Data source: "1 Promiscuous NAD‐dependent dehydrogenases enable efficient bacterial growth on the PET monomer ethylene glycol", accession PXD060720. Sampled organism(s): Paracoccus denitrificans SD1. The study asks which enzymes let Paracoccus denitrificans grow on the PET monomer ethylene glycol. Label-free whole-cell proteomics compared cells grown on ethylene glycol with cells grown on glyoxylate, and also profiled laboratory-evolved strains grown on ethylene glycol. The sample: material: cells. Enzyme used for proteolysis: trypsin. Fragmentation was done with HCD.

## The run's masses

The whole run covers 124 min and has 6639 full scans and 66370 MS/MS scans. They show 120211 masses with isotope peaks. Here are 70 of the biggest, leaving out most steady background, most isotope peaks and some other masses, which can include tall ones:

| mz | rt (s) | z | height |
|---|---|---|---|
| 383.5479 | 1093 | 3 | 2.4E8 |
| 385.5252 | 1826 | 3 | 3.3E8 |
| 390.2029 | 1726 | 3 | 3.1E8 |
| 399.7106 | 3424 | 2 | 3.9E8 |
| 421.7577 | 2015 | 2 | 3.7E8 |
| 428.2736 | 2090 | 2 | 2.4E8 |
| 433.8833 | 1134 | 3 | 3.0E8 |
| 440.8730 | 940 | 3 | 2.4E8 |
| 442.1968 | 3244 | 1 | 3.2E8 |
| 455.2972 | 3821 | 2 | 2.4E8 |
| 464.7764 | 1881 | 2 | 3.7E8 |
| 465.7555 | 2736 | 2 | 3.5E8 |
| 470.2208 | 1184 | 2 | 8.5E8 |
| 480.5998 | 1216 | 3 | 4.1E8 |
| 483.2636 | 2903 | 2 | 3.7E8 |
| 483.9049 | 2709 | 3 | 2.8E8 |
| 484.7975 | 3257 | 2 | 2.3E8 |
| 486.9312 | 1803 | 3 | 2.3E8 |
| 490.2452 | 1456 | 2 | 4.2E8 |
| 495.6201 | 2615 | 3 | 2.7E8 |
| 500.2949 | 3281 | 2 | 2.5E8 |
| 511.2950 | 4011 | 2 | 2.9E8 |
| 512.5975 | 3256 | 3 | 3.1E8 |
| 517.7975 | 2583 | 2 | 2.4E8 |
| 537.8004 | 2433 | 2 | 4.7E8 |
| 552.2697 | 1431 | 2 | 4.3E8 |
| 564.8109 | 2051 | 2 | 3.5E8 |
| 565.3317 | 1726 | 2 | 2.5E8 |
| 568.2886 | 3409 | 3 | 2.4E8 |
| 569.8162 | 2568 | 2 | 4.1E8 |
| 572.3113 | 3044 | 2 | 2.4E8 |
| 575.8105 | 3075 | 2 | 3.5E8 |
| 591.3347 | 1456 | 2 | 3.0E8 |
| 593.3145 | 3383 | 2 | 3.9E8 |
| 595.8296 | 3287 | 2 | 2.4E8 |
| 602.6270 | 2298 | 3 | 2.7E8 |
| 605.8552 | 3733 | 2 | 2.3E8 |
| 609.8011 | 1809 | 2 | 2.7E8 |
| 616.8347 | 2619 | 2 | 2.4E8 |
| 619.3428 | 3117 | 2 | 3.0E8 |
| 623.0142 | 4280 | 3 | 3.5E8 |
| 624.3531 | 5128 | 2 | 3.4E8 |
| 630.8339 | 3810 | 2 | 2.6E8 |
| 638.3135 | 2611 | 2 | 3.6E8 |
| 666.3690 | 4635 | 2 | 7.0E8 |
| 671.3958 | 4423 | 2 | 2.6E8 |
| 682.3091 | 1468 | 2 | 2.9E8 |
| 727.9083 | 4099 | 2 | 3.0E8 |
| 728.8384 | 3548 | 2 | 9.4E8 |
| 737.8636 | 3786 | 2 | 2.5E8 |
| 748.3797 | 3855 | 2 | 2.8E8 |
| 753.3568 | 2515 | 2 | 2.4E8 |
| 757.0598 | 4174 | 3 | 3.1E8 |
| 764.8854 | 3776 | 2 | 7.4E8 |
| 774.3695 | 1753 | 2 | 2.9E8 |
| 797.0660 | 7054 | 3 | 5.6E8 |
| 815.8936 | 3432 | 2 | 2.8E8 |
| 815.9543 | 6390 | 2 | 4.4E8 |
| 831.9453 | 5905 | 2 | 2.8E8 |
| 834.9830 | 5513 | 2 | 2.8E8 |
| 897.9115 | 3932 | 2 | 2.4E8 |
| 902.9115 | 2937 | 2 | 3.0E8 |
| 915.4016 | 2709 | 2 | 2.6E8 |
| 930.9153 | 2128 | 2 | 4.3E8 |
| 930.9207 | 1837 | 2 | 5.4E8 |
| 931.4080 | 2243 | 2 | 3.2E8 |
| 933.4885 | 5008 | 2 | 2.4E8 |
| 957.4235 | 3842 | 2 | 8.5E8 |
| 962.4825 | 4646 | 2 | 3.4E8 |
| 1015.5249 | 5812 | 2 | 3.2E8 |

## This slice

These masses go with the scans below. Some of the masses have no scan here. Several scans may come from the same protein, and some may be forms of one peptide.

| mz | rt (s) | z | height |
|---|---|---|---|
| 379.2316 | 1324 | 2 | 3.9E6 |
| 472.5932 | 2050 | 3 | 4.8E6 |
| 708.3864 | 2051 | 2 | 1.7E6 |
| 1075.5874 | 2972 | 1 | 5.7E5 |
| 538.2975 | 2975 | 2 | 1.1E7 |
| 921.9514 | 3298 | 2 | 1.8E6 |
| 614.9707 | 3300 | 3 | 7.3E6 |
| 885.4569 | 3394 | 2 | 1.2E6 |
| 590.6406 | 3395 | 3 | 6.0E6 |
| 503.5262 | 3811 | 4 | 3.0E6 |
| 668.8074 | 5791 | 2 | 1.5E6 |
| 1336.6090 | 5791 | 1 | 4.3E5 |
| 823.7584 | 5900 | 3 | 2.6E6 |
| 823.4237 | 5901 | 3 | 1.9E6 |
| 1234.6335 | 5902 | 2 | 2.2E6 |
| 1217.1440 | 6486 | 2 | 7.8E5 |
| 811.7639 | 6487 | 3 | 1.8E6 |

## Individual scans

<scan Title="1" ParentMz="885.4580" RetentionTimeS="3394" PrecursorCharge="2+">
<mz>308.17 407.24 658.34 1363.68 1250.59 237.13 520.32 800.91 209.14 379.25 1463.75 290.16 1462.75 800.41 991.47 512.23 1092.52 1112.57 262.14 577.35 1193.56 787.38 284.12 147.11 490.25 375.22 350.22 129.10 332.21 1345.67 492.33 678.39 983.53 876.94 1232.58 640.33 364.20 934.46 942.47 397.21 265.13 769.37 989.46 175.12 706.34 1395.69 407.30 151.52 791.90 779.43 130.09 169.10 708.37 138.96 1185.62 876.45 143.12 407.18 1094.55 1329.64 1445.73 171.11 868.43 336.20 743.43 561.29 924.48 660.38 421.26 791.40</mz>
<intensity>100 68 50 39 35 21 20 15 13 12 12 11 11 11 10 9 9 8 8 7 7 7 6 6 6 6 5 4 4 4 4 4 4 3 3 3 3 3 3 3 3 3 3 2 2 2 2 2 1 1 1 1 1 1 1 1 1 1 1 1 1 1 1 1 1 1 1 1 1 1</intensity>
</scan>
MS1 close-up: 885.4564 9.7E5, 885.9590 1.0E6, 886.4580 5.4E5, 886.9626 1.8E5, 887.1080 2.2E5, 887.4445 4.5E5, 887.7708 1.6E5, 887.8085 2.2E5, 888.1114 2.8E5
Ions assigned: 147.11 is y1+ +K; 262.14 is y2+ +D; 375.22 is y3+ +L; 490.25 is y4+ +D; 561.29 is y5+ +A; 658.34 is y6+ +P; 787.38 is y7+ +E; 934.46 is y8+ +F; 991.47 is y9+ +G; 1092.52 is y10+ +T; 1193.56 is y11+ +T; 1250.59 is y12+ +G; 1363.68 is y13+ +I; 1462.75 is y14+ +V; 800.41 is y15++ +H; 171.11 is b2+ +AV; 308.17 is b3+ +H; 407.24 is b4+ +V; 520.32 is b5+ +I; 577.35 is b6+ +G; 678.39 is b7+ +T; 779.43 is b8+ +T; 983.53 is b10+ +GF; 1112.57 is b11+ +E; 1395.69 is b14+ +PAD; 129.10 is y1-H2O+; 130.09 is y1-NH3+; 640.33 is y6-H2O+; 769.37 is y7-H2O+; 1232.58 is y12-H2O+; 1345.67 is y13-H2O+; 791.40 is y15-H2O++; 791.90 is y15-NH3++; 290.16 is b3-H2O+; 660.38 is b7-H2O+; 143.12 is a2+; 379.25 is a4+; 492.33 is a5+; 876.45 is p-H2O++; 876.94 is p-NH3++; 169.10 is internal-PA; 209.14 is internal-VH-CO; 237.13 is internal-VH; 284.12 is internal-PAD; 336.20 is internal-VHV; 350.22 is internal-HVI; 397.21 is internal-PADL; 512.23 is internal-PADLD; 800.91 is y15++ M+1; 1463.75 is y14+ M+1
Top candidate: AVHVIGTTGFEPADLDK
Estimated confidence: 99%
From: 4-hydroxy-tetrahydrodipicolinate reductase (dapB, A1B5T8)

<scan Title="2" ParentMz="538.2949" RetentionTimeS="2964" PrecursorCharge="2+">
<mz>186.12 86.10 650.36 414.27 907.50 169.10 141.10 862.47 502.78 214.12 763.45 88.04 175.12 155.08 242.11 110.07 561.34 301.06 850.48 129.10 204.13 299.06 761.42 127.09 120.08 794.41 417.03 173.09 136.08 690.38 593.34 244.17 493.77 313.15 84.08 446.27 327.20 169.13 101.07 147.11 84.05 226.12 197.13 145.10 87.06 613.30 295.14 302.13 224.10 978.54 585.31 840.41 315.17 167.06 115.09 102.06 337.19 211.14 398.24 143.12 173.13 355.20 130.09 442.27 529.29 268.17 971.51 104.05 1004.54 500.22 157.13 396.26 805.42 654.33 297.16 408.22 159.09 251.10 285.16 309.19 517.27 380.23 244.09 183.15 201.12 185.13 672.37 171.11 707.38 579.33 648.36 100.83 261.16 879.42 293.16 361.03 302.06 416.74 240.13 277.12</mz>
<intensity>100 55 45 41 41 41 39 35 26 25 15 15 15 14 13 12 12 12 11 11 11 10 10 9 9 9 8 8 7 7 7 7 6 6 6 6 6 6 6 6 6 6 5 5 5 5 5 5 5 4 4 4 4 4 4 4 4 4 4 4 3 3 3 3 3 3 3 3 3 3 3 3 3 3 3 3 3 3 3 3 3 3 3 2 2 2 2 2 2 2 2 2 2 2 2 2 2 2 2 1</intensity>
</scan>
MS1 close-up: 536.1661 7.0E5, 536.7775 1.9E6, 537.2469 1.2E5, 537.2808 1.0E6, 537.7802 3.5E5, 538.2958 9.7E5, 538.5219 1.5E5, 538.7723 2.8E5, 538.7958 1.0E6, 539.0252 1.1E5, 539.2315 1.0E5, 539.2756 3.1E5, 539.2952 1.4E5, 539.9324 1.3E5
Ions assigned: 175.12 is y1+ +R; 446.27 is y4+ +SAI; 593.34 is y5+ +F; 650.36 is y6+ +G; 763.45 is y7+ +I; 850.48 is y8+ +S; 907.50 is y9+ +G; 502.78 is y10++ +P; 169.10 is b2+ +AP; 226.12 is b3+ +G; 313.15 is b4+ +S; 416.74 is y8-H2O++; 493.77 is y10-H2O++; 295.14 is b4-H2O+; 408.22 is b5-H2O+; 141.10 is a2+; 285.16 is a4+; 529.29 is p-H2O++; 224.10 is internal-PGS-H2O; 242.11 is internal-PGS; 315.17 is internal-GSIG; 355.20 is internal-PGSI; 86.10 is imm(L/I); 120.08 is imm(F)
Top candidate: APGSIGFSAIR
Estimated confidence: 90%
From: 4-hydroxy-tetrahydrodipicolinate reductase (dapB, A1B5T8)

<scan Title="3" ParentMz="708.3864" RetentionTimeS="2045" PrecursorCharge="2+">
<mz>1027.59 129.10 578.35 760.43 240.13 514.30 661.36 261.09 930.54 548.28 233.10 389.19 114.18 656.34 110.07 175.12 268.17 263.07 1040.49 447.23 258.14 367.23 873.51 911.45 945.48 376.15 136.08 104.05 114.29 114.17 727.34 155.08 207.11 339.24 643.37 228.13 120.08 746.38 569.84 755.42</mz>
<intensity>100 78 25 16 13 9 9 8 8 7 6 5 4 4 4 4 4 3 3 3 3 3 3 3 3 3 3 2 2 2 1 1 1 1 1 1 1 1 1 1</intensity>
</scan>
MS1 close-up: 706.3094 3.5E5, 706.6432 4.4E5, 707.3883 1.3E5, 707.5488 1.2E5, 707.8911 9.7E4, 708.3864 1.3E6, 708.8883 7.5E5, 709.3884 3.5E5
Ions assigned: 175.12 is y1+ +R; 447.23 is y5+; 548.28 is y6+ +T; 661.36 is y7+ +I; 760.43 is y8+ +V; 873.51 is y9+ +I; 930.54 is y10+ +G; 1027.59 is y11+ +P; 514.30 is y11++; 578.35 is y12++ +K; 261.09 is b2+ +ME; 389.19 is b3+ +K; 656.34 is b6+ +PGI; 233.10 is a2+; 155.08 is internal-PG; 240.13 is internal-EK-H2O; 258.14 is internal-EK; 268.17 is internal-PGI; 367.23 is internal-PGIV; 104.05 is imm(M)
Top candidate: MEKPGIVITGASGR
Estimated confidence: 99%
From: 4-hydroxy-tetrahydrodipicolinate reductase (dapB, A1B5T8)

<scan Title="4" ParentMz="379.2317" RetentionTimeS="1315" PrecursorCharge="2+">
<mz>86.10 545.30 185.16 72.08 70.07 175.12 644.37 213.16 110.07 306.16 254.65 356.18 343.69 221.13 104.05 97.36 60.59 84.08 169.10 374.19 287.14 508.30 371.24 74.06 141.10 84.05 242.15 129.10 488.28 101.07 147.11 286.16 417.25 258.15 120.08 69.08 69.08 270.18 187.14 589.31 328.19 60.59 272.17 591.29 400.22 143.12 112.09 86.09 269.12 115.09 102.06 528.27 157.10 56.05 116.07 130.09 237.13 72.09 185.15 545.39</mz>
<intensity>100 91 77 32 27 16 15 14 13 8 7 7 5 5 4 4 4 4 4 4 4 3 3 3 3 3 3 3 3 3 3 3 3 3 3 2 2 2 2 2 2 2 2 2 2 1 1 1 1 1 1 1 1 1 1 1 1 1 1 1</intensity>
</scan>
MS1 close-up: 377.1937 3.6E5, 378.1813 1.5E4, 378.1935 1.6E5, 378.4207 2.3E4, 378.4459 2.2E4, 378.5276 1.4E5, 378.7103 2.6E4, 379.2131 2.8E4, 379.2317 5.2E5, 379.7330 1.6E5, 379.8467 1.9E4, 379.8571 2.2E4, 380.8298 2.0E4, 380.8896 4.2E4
Ions assigned: 175.12 is y1+ +R; 417.25 is y3+ +IE; 488.28 is y4+ +A; 545.30 is y5+ +G; 644.37 is y6+ +V; 213.16 is b2+ +LV; 270.18 is b3+ +G; 287.14 is y2-NH3+; 400.22 is y3-NH3+; 528.27 is y5-NH3+; 185.16 is a2+; 129.10 is internal-VG-CO; 157.10 is internal-VG; 242.15 is internal-GAI; 72.08 is imm(V); 84.05 is imm(E-H2O); 86.10 is imm(L/I); 102.06 is imm(E); 112.09 is imm(R-NH3)
Top candidate: LVGAIER
Estimated confidence: 99%
From: 4-hydroxy-tetrahydrodipicolinate reductase (dapB, A1B5T8)

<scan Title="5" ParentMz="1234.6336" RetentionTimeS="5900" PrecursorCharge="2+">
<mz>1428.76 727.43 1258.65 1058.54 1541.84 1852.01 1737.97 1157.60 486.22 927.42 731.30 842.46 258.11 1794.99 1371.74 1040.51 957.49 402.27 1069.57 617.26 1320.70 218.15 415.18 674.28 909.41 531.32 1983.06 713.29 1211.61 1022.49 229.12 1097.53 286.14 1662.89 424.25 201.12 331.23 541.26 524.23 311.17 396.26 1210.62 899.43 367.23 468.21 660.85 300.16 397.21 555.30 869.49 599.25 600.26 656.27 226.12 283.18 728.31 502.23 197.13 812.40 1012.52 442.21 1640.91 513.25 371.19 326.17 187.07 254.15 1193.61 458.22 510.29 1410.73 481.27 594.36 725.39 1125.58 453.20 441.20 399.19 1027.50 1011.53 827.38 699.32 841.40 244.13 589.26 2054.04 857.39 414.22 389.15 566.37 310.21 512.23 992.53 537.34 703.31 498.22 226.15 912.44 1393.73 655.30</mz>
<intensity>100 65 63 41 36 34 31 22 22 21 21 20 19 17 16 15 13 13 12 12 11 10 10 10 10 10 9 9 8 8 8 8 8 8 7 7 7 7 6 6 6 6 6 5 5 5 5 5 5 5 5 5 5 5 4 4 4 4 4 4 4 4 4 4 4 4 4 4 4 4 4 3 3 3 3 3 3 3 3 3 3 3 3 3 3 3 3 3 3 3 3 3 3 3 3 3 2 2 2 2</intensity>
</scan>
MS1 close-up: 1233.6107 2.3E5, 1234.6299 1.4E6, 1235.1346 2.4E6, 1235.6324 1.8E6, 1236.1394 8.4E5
Ions assigned: 218.15 is y2+ +AK; 331.23 is y3+ +I; 402.27 is y4+ +A; 531.32 is y5+ +E; 727.43 is y7+ +PV; 842.46 is y8+ +D; 957.49 is y9+ +D; 1058.54 is y10+ +T; 1157.60 is y11+ +V; 1258.65 is y12+ +T; 1371.74 is y13+ +I; 1428.76 is y14+ +G; 1541.84 is y15+ +L; 1640.91 is y16+ +V; 1737.97 is y17+ +P; 869.49 is y17++; 1794.99 is y18+ +G; 1852.01 is y19+ +G; 1983.06 is y20+ +M; 229.12 is b2+ +DL; 286.14 is b3+ +G; 415.18 is b4+ +E; 486.22 is b5+ +A; 617.26 is b6+ +M; 674.28 is b7+ +G; 731.30 is b8+ +G; 927.42 is b10+ +PV; 1040.51 is b11+ +L; 1097.53 is b12+ +G; 1210.62 is b13+ +I; 1410.73 is b15+ +TV; 468.21 is b5-H2O+; 599.25 is b6-H2O+; 656.27 is b7-H2O+; 713.29 is b8-H2O+; 909.41 is b10-H2O+; 1022.49 is b11-H2O+; 201.12 is a2+; 458.22 is a5+; 589.26 is a6+; 703.31 is a8+; 899.43 is a10+; 1012.52 is a11+; 187.07 is internal-GE; 197.13 is internal-PV; 254.15 is internal-GPV; 258.11 is internal-GEA; 300.16 is internal-LGE; 310.21 is internal-PVL; 311.17 is internal-GGPV; 326.17 is internal-PVE; 367.23 is internal-GPVL; 371.19 is internal-LGEA; 389.15 is internal-GEAM; 441.20 is internal-DPVE; 510.29 is internal-PVEAI; 1211.61 is b13+ M+1
Top candidate: DLGEAMGGPVLGITVTDDPVEAIAK
Estimated confidence: 99%
From: 4-hydroxy-tetrahydrodipicolinate reductase (dapB, A1B5T8)

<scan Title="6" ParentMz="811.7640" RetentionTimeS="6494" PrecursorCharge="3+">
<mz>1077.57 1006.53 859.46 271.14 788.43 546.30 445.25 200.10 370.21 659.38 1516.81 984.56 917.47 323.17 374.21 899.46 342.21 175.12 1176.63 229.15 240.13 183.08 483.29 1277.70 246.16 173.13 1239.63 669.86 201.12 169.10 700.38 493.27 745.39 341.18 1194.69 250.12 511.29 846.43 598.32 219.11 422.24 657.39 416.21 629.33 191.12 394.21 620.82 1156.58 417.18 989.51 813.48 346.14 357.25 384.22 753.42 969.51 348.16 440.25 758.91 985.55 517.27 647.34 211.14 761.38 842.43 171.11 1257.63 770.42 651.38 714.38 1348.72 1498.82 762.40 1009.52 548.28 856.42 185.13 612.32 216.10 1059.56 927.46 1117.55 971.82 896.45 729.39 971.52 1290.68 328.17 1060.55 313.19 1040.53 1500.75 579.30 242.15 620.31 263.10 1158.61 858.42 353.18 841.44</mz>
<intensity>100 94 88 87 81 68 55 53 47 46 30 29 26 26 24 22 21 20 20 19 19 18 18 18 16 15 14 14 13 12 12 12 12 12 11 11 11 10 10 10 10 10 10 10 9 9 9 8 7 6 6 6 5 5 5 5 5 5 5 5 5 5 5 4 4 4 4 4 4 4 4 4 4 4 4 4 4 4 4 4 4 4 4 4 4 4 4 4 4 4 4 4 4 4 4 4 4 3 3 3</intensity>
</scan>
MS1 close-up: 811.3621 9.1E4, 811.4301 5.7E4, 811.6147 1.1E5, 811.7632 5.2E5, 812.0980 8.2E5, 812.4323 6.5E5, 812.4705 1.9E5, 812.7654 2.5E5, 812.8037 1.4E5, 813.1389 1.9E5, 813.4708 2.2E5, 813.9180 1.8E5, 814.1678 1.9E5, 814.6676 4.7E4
Ions assigned: 175.12 is y1+ +R; 246.16 is y2+ +A; 374.21 is y3+ +Q; 445.25 is y4+ +A; 546.30 is y5+ +T; 659.38 is y6+ +L; 788.43 is y7+ +E; 859.46 is y8+ +A; 1006.53 is y9+ +F; 1077.57 is y10+ +A; 1176.63 is y11+ +V; 1348.72 is y13+ +AT; 1516.81 is y15+ +PA; 758.91 is y15++; 200.10 is b2+ +AQ; 271.14 is b3+ +A; 370.21 is b4+ +V; 483.29 is b5+ +I; 598.32 is b6+ +D; 745.39 is b7+ +F; 846.43 is b8+ +T; 917.47 is b9+ +A; 1257.63 is b13+; 770.42 is y7-H2O+; 842.43 is y8-NH3+; 1059.56 is y10-H2O+; 1060.55 is y10-NH3+; 183.08 is b2-NH3+; 353.18 is b4-NH3+; 899.46 is b9-H2O+; 1239.63 is b13-H2O+; 342.21 is a4+; 169.10 is internal-AP; 171.11 is internal-AV; 173.13 is internal-TV-CO; 191.12 is internal-AF-CO; 201.12 is internal-TV; 219.11 is internal-AF; 240.13 is internal-APA; 263.10 is internal-DF; 341.18 is internal-TAPA; 348.16 is internal-FAE; 440.25 is internal-PAATV; 511.29 is internal-PAATVA
Top candidate: AQAVIDFTAPAATVAFAELTAQAR
Estimated confidence: 99%
From: 4-hydroxy-tetrahydrodipicolinate reductase (dapB, A1B5T8)

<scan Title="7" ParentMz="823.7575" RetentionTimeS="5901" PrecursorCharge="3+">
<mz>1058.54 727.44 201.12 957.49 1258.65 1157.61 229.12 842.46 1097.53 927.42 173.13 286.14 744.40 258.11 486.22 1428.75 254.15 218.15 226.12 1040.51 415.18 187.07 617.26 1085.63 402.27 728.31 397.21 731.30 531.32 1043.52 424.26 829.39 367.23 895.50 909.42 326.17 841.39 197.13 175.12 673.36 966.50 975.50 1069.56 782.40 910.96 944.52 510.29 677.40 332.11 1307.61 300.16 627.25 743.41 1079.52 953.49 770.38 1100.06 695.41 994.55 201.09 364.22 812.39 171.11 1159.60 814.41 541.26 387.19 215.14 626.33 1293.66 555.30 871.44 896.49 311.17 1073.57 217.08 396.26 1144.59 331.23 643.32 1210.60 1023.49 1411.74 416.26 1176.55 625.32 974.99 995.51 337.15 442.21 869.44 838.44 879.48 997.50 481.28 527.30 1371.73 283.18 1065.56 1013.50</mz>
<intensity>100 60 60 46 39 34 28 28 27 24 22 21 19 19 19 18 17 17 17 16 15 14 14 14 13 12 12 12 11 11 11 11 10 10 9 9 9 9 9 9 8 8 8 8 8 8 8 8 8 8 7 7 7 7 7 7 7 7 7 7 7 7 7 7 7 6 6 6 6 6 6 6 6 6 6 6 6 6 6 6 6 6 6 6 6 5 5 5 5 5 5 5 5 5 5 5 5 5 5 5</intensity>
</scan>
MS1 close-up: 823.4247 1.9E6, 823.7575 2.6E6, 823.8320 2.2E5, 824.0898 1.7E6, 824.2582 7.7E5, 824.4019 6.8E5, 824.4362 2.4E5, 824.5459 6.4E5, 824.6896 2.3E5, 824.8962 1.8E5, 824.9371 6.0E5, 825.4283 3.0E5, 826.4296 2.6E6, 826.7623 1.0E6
Ions assigned: 218.15 is y2+ +AK; 331.23 is y3+ +I; 402.27 is y4+ +A; 531.32 is y5+ +E; 727.44 is y7+ +PV; 364.22 is y7++; 842.46 is y8+ +D; 957.49 is y9+ +D; 1058.54 is y10+ +T; 1157.61 is y11+ +V; 1258.65 is y12+ +T; 1371.73 is y13+ +I; 1428.75 is y14+ +G; 229.12 is b2+ +DL; 286.14 is b3+ +G; 415.18 is b4+ +E; 486.22 is b5+ +A; 617.26 is b6+ +M; 731.30 is b8+ +GG; 927.42 is b10+ +PV; 1040.51 is b11+ +L; 1097.53 is b12+ +G; 1210.60 is b13+ +I; 1411.74 is y14-NH3+; 909.42 is b10-H2O+; 1079.52 is b12-H2O+; 1293.66 is b14-H2O+; 201.12 is a2+; 387.19 is a4+; 171.11 is internal-LG; 187.07 is internal-GE; 197.13 is internal-PV; 201.09 is internal-EA; 215.14 is internal-IT; 217.08 is internal-TD; 254.15 is internal-GPV; 258.11 is internal-GEA; 300.16 is internal-LGE; 311.17 is internal-GGPV; 326.17 is internal-PVE; 332.11 is internal-TDD; 367.23 is internal-GPVL; 397.21 is internal-PVEA; 510.29 is internal-PVEAI
Top candidate: DLGEAMGGPVLGITVTDDPVEAIAK picked at isotope +1
Estimated confidence: 99%
From: 4-hydroxy-tetrahydrodipicolinate reductase (dapB, A1B5T8)

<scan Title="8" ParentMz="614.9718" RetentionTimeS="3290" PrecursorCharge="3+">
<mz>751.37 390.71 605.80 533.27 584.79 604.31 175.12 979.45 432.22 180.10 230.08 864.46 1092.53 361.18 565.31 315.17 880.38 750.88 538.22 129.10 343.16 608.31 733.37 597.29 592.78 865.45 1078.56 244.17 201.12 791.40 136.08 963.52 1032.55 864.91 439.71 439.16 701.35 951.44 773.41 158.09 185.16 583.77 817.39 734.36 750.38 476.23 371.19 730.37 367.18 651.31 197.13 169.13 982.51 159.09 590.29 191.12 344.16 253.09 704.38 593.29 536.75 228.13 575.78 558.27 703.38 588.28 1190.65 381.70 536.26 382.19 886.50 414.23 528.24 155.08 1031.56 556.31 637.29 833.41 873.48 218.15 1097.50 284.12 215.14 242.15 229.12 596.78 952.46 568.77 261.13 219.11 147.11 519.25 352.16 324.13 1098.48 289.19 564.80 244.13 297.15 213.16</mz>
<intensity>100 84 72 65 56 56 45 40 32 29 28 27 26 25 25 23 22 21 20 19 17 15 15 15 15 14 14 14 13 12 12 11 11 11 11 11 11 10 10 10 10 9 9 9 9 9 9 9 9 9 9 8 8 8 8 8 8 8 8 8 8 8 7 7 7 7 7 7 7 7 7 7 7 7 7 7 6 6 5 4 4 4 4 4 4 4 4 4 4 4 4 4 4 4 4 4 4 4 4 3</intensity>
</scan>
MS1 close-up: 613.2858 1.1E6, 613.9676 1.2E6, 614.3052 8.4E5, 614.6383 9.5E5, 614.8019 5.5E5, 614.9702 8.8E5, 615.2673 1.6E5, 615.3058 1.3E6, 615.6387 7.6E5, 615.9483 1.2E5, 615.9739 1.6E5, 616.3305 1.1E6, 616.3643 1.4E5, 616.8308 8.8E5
Ions assigned: 175.12 is y1+ +R; 361.18 is y3+ +GE; 432.22 is y4+ +A; 533.27 is y5+ +T; 604.31 is y6+ +A; 751.37 is y7+ +F; 864.46 is y8+ +I; 963.52 is y9+ +V; 1078.56 is y10+ +D; 608.31 is y11++ +H; 701.35 is y13++ +GE; 750.88 is y14++ +V; 230.08 is b3+ +GGD; 343.16 is b4+ +I; 880.38 is b9+; 979.45 is b10+ +V; 1092.53 is b11+ +I; 158.09 is y1-NH3+; 344.16 is y3-NH3+; 733.37 is y7-H2O+; 367.18 is y7-H2O++; 315.17 is a4+; 185.16 is internal-IV-CO; 191.12 is internal-FA-CO; 201.12 is internal-DI-CO; 213.16 is internal-IV; 219.11 is internal-FA; 229.12 is internal-DI; 244.13 is internal-ATA; 253.09 is internal-HD; 324.13 is internal-GEH; 352.16 is internal-HDV; 439.16 is internal-GEHD
Top candidate: GGDIVGEHDVIFATAGER
Estimated confidence: 99%
From: 4-hydroxy-tetrahydrodipicolinate reductase (dapB, A1B5T8)

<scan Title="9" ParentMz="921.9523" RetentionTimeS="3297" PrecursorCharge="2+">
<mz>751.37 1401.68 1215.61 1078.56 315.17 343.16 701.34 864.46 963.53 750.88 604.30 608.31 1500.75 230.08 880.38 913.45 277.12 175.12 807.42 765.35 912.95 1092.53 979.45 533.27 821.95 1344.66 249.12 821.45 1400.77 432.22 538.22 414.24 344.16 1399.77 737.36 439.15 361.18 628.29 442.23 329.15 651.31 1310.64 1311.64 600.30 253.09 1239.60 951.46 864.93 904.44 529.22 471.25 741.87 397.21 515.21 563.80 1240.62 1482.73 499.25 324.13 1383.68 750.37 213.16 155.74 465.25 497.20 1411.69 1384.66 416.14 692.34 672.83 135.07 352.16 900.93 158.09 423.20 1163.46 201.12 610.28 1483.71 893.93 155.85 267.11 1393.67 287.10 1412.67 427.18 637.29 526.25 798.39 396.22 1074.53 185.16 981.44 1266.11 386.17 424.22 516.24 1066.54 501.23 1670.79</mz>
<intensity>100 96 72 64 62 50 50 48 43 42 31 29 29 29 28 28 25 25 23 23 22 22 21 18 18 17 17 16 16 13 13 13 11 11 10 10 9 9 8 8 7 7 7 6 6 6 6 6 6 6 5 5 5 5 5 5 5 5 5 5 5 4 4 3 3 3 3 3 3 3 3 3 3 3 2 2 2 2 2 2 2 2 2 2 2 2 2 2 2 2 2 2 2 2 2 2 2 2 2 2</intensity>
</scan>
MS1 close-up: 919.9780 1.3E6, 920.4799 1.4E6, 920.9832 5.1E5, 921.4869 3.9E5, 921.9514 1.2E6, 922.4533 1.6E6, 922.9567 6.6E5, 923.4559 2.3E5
The same neutral mass as scan 8, in a different charge state and at about the same time. Shared peaks include that scan's y6+, y7+, y8+, y9+, y10+, y11++, y13++ and y14++.
Ions assigned: 175.12 is y1+ +R; 361.18 is y3+ +GE; 432.22 is y4+ +A; 533.27 is y5+ +T; 604.30 is y6+ +A; 751.37 is y7+ +F; 864.46 is y8+ +I; 963.53 is y9+ +V; 1078.56 is y10+ +D; 1215.61 is y11+ +H; 608.31 is y11++; 1344.66 is y12+ +E; 672.83 is y12++; 1401.68 is y13+ +G; 701.34 is y13++; 1500.75 is y14+ +V; 750.88 is y14++; 807.42 is y15++ +I; 864.93 is y16++ +D; 230.08 is b3+ +GGD; 343.16 is b4+ +I; 442.23 is b5+ +V; 499.25 is b6+ +G; 628.29 is b7+ +E; 765.35 is b8+ +H; 880.38 is b9+ +D; 979.45 is b10+ +V; 1092.53 is b11+ +I; 1239.60 is b12+ +F; 1310.64 is b13+ +A; 1411.69 is b14+ +T; 1482.73 is b15+ +A; 741.87 is b15++; 158.09 is y1-NH3+; 344.16 is y3-NH3+; 516.24 is y5-NH3+; 1384.66 is y13-NH3+; 692.34 is y13-H2O++; 1483.71 is y14-NH3+; 424.22 is b5-H2O+; 610.28 is b7-H2O+; 1393.67 is b14-H2O+; 315.17 is a4+; 414.24 is a5+; 471.25 is a6+; 600.30 is a7+; 737.36 is a8+; 951.46 is a10+; 1383.68 is a14+; 912.95 is p-H2O++; 913.45 is p-NH3++; 185.16 is internal-IV-CO; 213.16 is internal-IV; 253.09 is internal-HD; 267.11 is internal-EH; 324.13 is internal-GEH; 352.16 is internal-HDV; 423.20 is internal-VGEH; 439.15 is internal-GEHD; 465.25 is internal-HDVI; 1311.64 is b13+ M+1
Top candidate: GGDIVGEHDVIFATAGER
Estimated confidence: 99%
From: 4-hydroxy-tetrahydrodipicolinate reductase (dapB, A1B5T8)

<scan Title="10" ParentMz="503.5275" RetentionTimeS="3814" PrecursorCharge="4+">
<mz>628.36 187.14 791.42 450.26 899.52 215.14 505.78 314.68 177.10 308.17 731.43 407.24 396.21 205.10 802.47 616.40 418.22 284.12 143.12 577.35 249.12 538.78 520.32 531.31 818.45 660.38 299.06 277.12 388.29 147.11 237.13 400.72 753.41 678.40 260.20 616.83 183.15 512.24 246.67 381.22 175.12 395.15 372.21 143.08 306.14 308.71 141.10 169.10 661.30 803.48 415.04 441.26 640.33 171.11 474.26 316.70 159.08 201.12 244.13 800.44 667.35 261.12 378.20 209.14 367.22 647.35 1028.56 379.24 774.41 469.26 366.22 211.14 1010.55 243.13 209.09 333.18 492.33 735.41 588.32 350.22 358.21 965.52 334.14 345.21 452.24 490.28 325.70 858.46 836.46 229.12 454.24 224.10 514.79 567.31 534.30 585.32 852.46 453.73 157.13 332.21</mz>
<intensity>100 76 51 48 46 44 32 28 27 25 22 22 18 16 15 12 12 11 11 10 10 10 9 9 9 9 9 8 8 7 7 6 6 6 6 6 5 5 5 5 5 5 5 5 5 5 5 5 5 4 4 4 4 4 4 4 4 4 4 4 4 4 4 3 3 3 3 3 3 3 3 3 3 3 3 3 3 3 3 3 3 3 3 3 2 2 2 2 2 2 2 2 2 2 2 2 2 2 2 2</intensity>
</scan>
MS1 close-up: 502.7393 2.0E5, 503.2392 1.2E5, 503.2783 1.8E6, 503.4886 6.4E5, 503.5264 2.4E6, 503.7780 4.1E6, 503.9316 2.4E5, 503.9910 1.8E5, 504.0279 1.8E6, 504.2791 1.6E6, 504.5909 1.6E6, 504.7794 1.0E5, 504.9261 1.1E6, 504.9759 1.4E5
Relative to scan 1, the neutral mass is about 241.18 Da heavier. Shared peaks include that scan's b2+, b3+, b4+, b5+, b6+, b7+ and y1+. Shifted by that mass: that scan's y3+ to 616.40 (y5+ here), y4+ to 731.43 (y6+ here), y5+ to 802.47 (y7+ here), y6+ to 899.52 (y8+ here), y7+ to 1028.56 (y9+ here).
Ions assigned: 147.11 is y1+ +K; 260.20 is y2+ +L; 388.29 is y3+ +K; 616.40 is y5+ +LD; 308.71 is y5++; 731.43 is y6+ +D; 366.22 is y6++; 802.47 is y7+ +A; 899.52 is y8+ +P; 450.26 is y8++; 1028.56 is y9+ +E; 514.79 is y9++; 588.32 is y10++ +F; 616.83 is y11++ +G; 667.35 is y12++ +T; 852.46 is y16++; 647.35 is y18+++ +VH; 171.11 is b2+ +AV; 308.17 is b3+ +H; 407.24 is b4+ +V; 520.32 is b5+ +I; 577.35 is b6+ +G; 678.40 is b7+ +T; 836.46 is b9+ +TG; 441.26 is y8-H2O++; 1010.55 is y9-H2O+; 505.78 is y9-H2O++; 660.38 is b7-H2O+; 381.22 is b8-H2O++; 818.45 is b9-H2O+; 965.52 is b10-H2O+; 143.12 is a2+; 379.24 is a4+; 492.33 is a5+; 284.12 is internal-PAD; 306.14 is internal-TGF; 334.14 is internal-GFE; 350.22 is internal-HVI; 512.24 is internal-PADLD; 640.33 is internal-PADLDK
Top candidate: AVHVIGTTGFEPADLDKLK
Estimated confidence: 99%
From: 4-hydroxy-tetrahydrodipicolinate reductase (dapB, A1B5T8)
Another precursor seems to contribute: TLYPIWGR, 2+, precursor 503.28. Ions: 175.12 is y1+; 215.14 is b2+; 378.20 is b3+; 418.22 is y3+; 531.31 is y4+; 628.36 is y5+; 791.42 is y6+

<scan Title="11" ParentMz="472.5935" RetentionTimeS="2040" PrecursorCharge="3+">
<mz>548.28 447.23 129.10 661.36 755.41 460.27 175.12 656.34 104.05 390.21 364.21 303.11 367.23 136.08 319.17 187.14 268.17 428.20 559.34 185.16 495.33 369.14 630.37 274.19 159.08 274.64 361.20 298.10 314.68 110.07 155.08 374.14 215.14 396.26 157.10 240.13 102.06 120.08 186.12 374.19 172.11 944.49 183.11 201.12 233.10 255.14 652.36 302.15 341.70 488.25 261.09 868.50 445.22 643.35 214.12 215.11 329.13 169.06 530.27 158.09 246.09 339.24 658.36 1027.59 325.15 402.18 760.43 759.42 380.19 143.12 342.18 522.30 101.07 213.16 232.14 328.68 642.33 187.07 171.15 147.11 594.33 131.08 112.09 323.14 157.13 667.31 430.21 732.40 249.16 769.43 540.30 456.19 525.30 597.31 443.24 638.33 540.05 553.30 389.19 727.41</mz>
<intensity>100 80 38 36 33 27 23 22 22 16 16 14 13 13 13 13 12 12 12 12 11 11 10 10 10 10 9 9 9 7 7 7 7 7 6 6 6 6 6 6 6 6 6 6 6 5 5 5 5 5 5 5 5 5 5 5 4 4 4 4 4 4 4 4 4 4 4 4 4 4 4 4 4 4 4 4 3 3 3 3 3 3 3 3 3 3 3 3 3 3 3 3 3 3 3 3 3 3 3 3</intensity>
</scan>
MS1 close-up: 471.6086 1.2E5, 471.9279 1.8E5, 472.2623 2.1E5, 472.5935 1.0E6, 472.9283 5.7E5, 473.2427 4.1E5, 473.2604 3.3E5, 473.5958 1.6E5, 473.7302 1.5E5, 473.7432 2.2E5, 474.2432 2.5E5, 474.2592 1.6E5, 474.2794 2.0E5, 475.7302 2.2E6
Same neutral mass as scan 3, in a different charge state and at about the same time. The peaks in common include that scan's b3+, b6+, y1+, y5+, y6+, y7+, y8+ and y11+.
Ions assigned: 175.12 is y1+ +R; 232.14 is y2+ +G; 319.17 is y3+ +S; 390.21 is y4+ +A; 447.23 is y5+ +G; 548.28 is y6+ +T; 274.64 is y6++; 661.36 is y7+ +I; 760.43 is y8+ +V; 1027.59 is y11+ +PGI; 261.09 is b2+ +ME; 389.19 is b3+ +K; 656.34 is b6+ +PGI; 328.68 is b6++; 755.41 is b7+ +V; 868.50 is b8+ +I; 158.09 is y1-NH3+; 215.11 is y2-NH3+; 302.15 is y3-NH3+; 430.21 is y5-NH3+; 530.27 is y6-H2O+; 643.35 is y7-H2O+; 638.33 is b6-H2O+; 540.30 is b11-H2O++; 233.10 is a2+; 727.41 is a7+; 131.08 is internal-TG-CO; 155.08 is internal-PG; 159.08 is internal-TG; 185.16 is internal-IV-CO; 187.14 is internal-IT-CO; 213.16 is internal-IV; 215.14 is internal-IT; 268.17 is internal-PGI; 367.23 is internal-PGIV; 396.26 is internal-KPGI; 102.06 is imm(E); 104.05 is imm(M); 112.09 is imm(R-NH3)
Top candidate: MEKPGIVITGASGR
Estimated confidence: 99%
From: 4-hydroxy-tetrahydrodipicolinate reductase (dapB, A1B5T8)
Another precursor seems to contribute: EGEAVVWR, 2+, precursor 473.24. Ions: 187.07 is b2+; 361.20 is y2+; 460.27 is y3+; 559.34 is y4+; 630.37 is y5+; 759.42 is y6+

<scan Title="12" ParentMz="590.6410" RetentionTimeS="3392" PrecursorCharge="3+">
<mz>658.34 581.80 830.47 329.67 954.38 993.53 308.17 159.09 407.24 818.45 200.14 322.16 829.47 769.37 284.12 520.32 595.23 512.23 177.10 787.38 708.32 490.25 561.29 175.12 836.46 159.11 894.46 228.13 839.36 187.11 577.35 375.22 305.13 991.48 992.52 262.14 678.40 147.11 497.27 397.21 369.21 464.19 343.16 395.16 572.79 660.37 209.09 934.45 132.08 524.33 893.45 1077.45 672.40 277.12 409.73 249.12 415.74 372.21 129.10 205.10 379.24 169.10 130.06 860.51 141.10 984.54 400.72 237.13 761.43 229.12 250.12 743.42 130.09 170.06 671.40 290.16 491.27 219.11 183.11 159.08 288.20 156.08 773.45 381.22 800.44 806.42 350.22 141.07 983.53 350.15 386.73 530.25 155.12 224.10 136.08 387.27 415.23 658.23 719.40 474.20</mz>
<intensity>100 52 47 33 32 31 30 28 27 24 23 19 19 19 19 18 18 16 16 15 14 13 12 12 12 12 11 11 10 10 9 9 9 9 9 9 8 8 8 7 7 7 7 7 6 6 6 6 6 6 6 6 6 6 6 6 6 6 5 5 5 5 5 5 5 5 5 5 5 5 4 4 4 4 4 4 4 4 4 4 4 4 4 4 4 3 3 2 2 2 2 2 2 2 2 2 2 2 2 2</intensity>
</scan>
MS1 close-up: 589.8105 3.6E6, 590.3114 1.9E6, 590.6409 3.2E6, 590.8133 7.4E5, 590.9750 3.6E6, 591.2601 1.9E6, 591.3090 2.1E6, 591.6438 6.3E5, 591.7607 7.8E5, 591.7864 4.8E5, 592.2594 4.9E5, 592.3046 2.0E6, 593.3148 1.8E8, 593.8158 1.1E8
Same neutral mass as scan 1, in a different charge state and at about the same time. Recurring here: scan 1's y2+, y3+, y4+, y5+, y6+, y7+, y8+ and y9+.
Ions assigned: 147.11 is y1+ +K; 262.14 is y2+ +D; 375.22 is y3+ +L; 490.25 is y4+ +D; 561.29 is y5+ +A; 658.34 is y6+ +P; 329.67 is y6++; 787.38 is y7+ +E; 934.45 is y8+ +F; 991.48 is y9+ +G; 308.17 is b3+ +AVH; 407.24 is b4+ +V; 520.32 is b5+ +I; 577.35 is b6+ +G; 678.40 is b7+ +T; 836.46 is b9+ +TG; 983.53 is b10+ +F; 129.10 is y1-H2O+; 130.09 is y1-NH3+; 769.37 is y7-H2O+; 290.16 is b3-H2O+; 761.43 is b8-H2O+; 381.22 is b8-H2O++; 818.45 is b9-H2O+; 409.73 is b9-H2O++; 379.24 is a4+; 284.12 is internal-PAD; 350.22 is internal-HVI; 397.21 is internal-PADL; 512.23 is internal-PADLD
Top candidate: AVHVIGTTGFEPADLDK
Estimated confidence: 99%
From: 4-hydroxy-tetrahydrodipicolinate reductase (dapB, A1B5T8)
Another precursor seems to contribute: WYGTFHVLR, 2+, precursor 589.81. Ions: 175.12 is y1+; 288.20 is y2+; 350.15 is b2+; 387.27 is y3+; 524.33 is y4+; 671.40 is y5+; 829.47 is y7+

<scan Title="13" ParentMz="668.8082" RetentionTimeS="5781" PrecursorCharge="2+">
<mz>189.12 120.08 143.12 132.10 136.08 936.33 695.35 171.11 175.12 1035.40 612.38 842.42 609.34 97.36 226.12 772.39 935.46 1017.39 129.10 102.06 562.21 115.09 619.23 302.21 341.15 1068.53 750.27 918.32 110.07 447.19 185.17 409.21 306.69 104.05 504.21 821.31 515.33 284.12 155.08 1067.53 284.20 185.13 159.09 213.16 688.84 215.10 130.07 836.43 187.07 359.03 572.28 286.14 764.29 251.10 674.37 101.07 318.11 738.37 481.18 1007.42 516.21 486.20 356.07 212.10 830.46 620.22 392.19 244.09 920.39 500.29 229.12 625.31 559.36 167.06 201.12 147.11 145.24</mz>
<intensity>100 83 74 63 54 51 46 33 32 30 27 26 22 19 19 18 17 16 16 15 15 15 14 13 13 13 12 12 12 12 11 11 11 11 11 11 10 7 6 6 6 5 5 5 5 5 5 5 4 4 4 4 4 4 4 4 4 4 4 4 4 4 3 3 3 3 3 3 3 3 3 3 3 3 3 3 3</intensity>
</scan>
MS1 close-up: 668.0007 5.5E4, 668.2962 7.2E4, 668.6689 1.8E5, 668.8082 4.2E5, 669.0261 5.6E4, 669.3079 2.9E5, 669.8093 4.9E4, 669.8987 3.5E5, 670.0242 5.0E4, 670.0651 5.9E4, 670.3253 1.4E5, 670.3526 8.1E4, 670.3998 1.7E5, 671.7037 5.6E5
Ions assigned: 132.10 is y1+ +L; 189.12 is y2+ +G; 302.21 is y3+ +L; 155.08 is b2+ +GP; 212.10 is b3+ +G; 341.15 is b4+ +E; 504.21 is b5+ +Y; 619.23 is b6+ +D; 750.27 is b7+ +M; 821.31 is b8+ +A; 936.33 is b9+ +D; 1035.40 is b10+ +V; 171.11 is y2-H2O+; 284.20 is y3-H2O+; 486.20 is b5-H2O+; 918.32 is b9-H2O+; 1017.39 is b10-H2O+; 284.12 is internal-PGE; 286.14 is internal-ADV; 318.11 is internal-DMA; 447.19 is internal-PGEY; 481.18 is internal-YDMA; 562.21 is internal-PGEYD; 102.06 is imm(E); 104.05 is imm(M); 136.08 is imm(Y)
Top candidate: GPGEYDMADVLGL
Estimated confidence: 99%
From: 4-hydroxy-tetrahydrodipicolinate reductase (dapB, A1B5T8)

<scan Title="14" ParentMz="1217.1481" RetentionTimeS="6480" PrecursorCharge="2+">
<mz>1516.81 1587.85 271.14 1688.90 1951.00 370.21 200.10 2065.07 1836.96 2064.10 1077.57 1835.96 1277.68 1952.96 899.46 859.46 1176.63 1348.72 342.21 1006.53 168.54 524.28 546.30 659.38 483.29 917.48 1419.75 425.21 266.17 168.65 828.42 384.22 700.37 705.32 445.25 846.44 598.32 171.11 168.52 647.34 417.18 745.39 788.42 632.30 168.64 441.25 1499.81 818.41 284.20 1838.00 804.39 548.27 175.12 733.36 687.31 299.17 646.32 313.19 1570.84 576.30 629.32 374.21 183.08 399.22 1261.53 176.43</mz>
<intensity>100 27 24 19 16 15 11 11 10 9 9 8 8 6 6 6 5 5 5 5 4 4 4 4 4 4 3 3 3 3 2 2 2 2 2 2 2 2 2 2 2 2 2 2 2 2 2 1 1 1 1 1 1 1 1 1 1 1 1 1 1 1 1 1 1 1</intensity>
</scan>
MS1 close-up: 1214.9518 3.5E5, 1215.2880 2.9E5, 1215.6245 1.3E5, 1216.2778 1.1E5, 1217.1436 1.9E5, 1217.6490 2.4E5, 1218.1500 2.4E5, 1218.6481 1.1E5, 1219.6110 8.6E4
Same neutral mass as scan 6, in a different charge state and at about the same time. Shared peaks include that scan's y6+, y7+, y8+, y9+, y10+, y11+, y13+ and y15+.
Ions assigned: 175.12 is y1+ +R; 374.21 is y3+ +QA; 445.25 is y4+ +A; 546.30 is y5+ +T; 659.38 is y6+ +L; 788.42 is y7+ +E; 859.46 is y8+ +A; 1006.53 is y9+ +F; 1077.57 is y10+ +A; 1176.63 is y11+ +V; 1277.68 is y12+ +T; 1348.72 is y13+ +A; 1419.75 is y14+ +A; 1516.81 is y15+ +P; 1587.85 is y16+ +A; 1688.90 is y17+ +T; 1835.96 is y18+ +F; 1951.00 is y19+ +D; 2064.10 is y20+ +I; 200.10 is b2+ +AQ; 271.14 is b3+ +A; 370.21 is b4+ +V; 483.29 is b5+ +I; 598.32 is b6+ +D; 745.39 is b7+ +F; 846.44 is b8+ +T; 917.48 is b9+ +A; 1570.84 is y16-NH3+; 183.08 is b2-NH3+; 828.42 is b8-H2O+; 899.46 is b9-H2O+; 342.21 is a4+; 171.11 is internal-AV; 284.20 is internal-AVI; 299.17 is internal-QAV; 399.22 is internal-AVID; 1836.96 is y18+ M+1
Top candidate: AQAVIDFTAPAATVAFAELTAQAR
Estimated confidence: 90%
From: 4-hydroxy-tetrahydrodipicolinate reductase (dapB, A1B5T8)

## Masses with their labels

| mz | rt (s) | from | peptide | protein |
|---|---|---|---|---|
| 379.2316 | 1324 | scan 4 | LVGAIER | dapB |
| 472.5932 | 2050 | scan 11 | MEKPGIVITGASGR | dapB |
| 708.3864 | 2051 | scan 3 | MEKPGIVITGASGR | dapB |
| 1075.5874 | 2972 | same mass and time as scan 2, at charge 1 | APGSIGFSAIR | dapB |
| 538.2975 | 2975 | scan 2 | APGSIGFSAIR | dapB |
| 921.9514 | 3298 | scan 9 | GGDIVGEHDVIFATAGER | dapB |
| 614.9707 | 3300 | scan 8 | GGDIVGEHDVIFATAGER | dapB |
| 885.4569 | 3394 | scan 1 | AVHVIGTTGFEPADLDK | dapB |
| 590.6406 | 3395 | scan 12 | AVHVIGTTGFEPADLDK | dapB |
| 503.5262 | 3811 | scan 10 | AVHVIGTTGFEPADLDKLK | dapB |
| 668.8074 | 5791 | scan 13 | GPGEYDMADVLGL | dapB |
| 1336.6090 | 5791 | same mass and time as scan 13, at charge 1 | GPGEYDMADVLGL | dapB |
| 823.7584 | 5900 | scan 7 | DLGEAMGGPVLGITVTDDPVEAIAK picked at isotope +1 | dapB |
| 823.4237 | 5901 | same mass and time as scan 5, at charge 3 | DLGEAMGGPVLGITVTDDPVEAIAK | dapB |
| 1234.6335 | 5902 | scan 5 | DLGEAMGGPVLGITVTDDPVEAIAK | dapB |
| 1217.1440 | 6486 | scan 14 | AQAVIDFTAPAATVAFAELTAQAR | dapB |
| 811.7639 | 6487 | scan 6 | AQAVIDFTAPAATVAFAELTAQAR | dapB |

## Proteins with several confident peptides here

- Scans 1, 2, 3, 4, 5, 6, 7, 8, 9, 10, 11, 12, 13 and 14: 9 peptides of 4-hydroxy-tetrahydrodipicolinate reductase (dapB, A1B5T8). These scans cover residues 1-14, 31-37, 46-113, 200-228 and 256-268 of its 268 residues.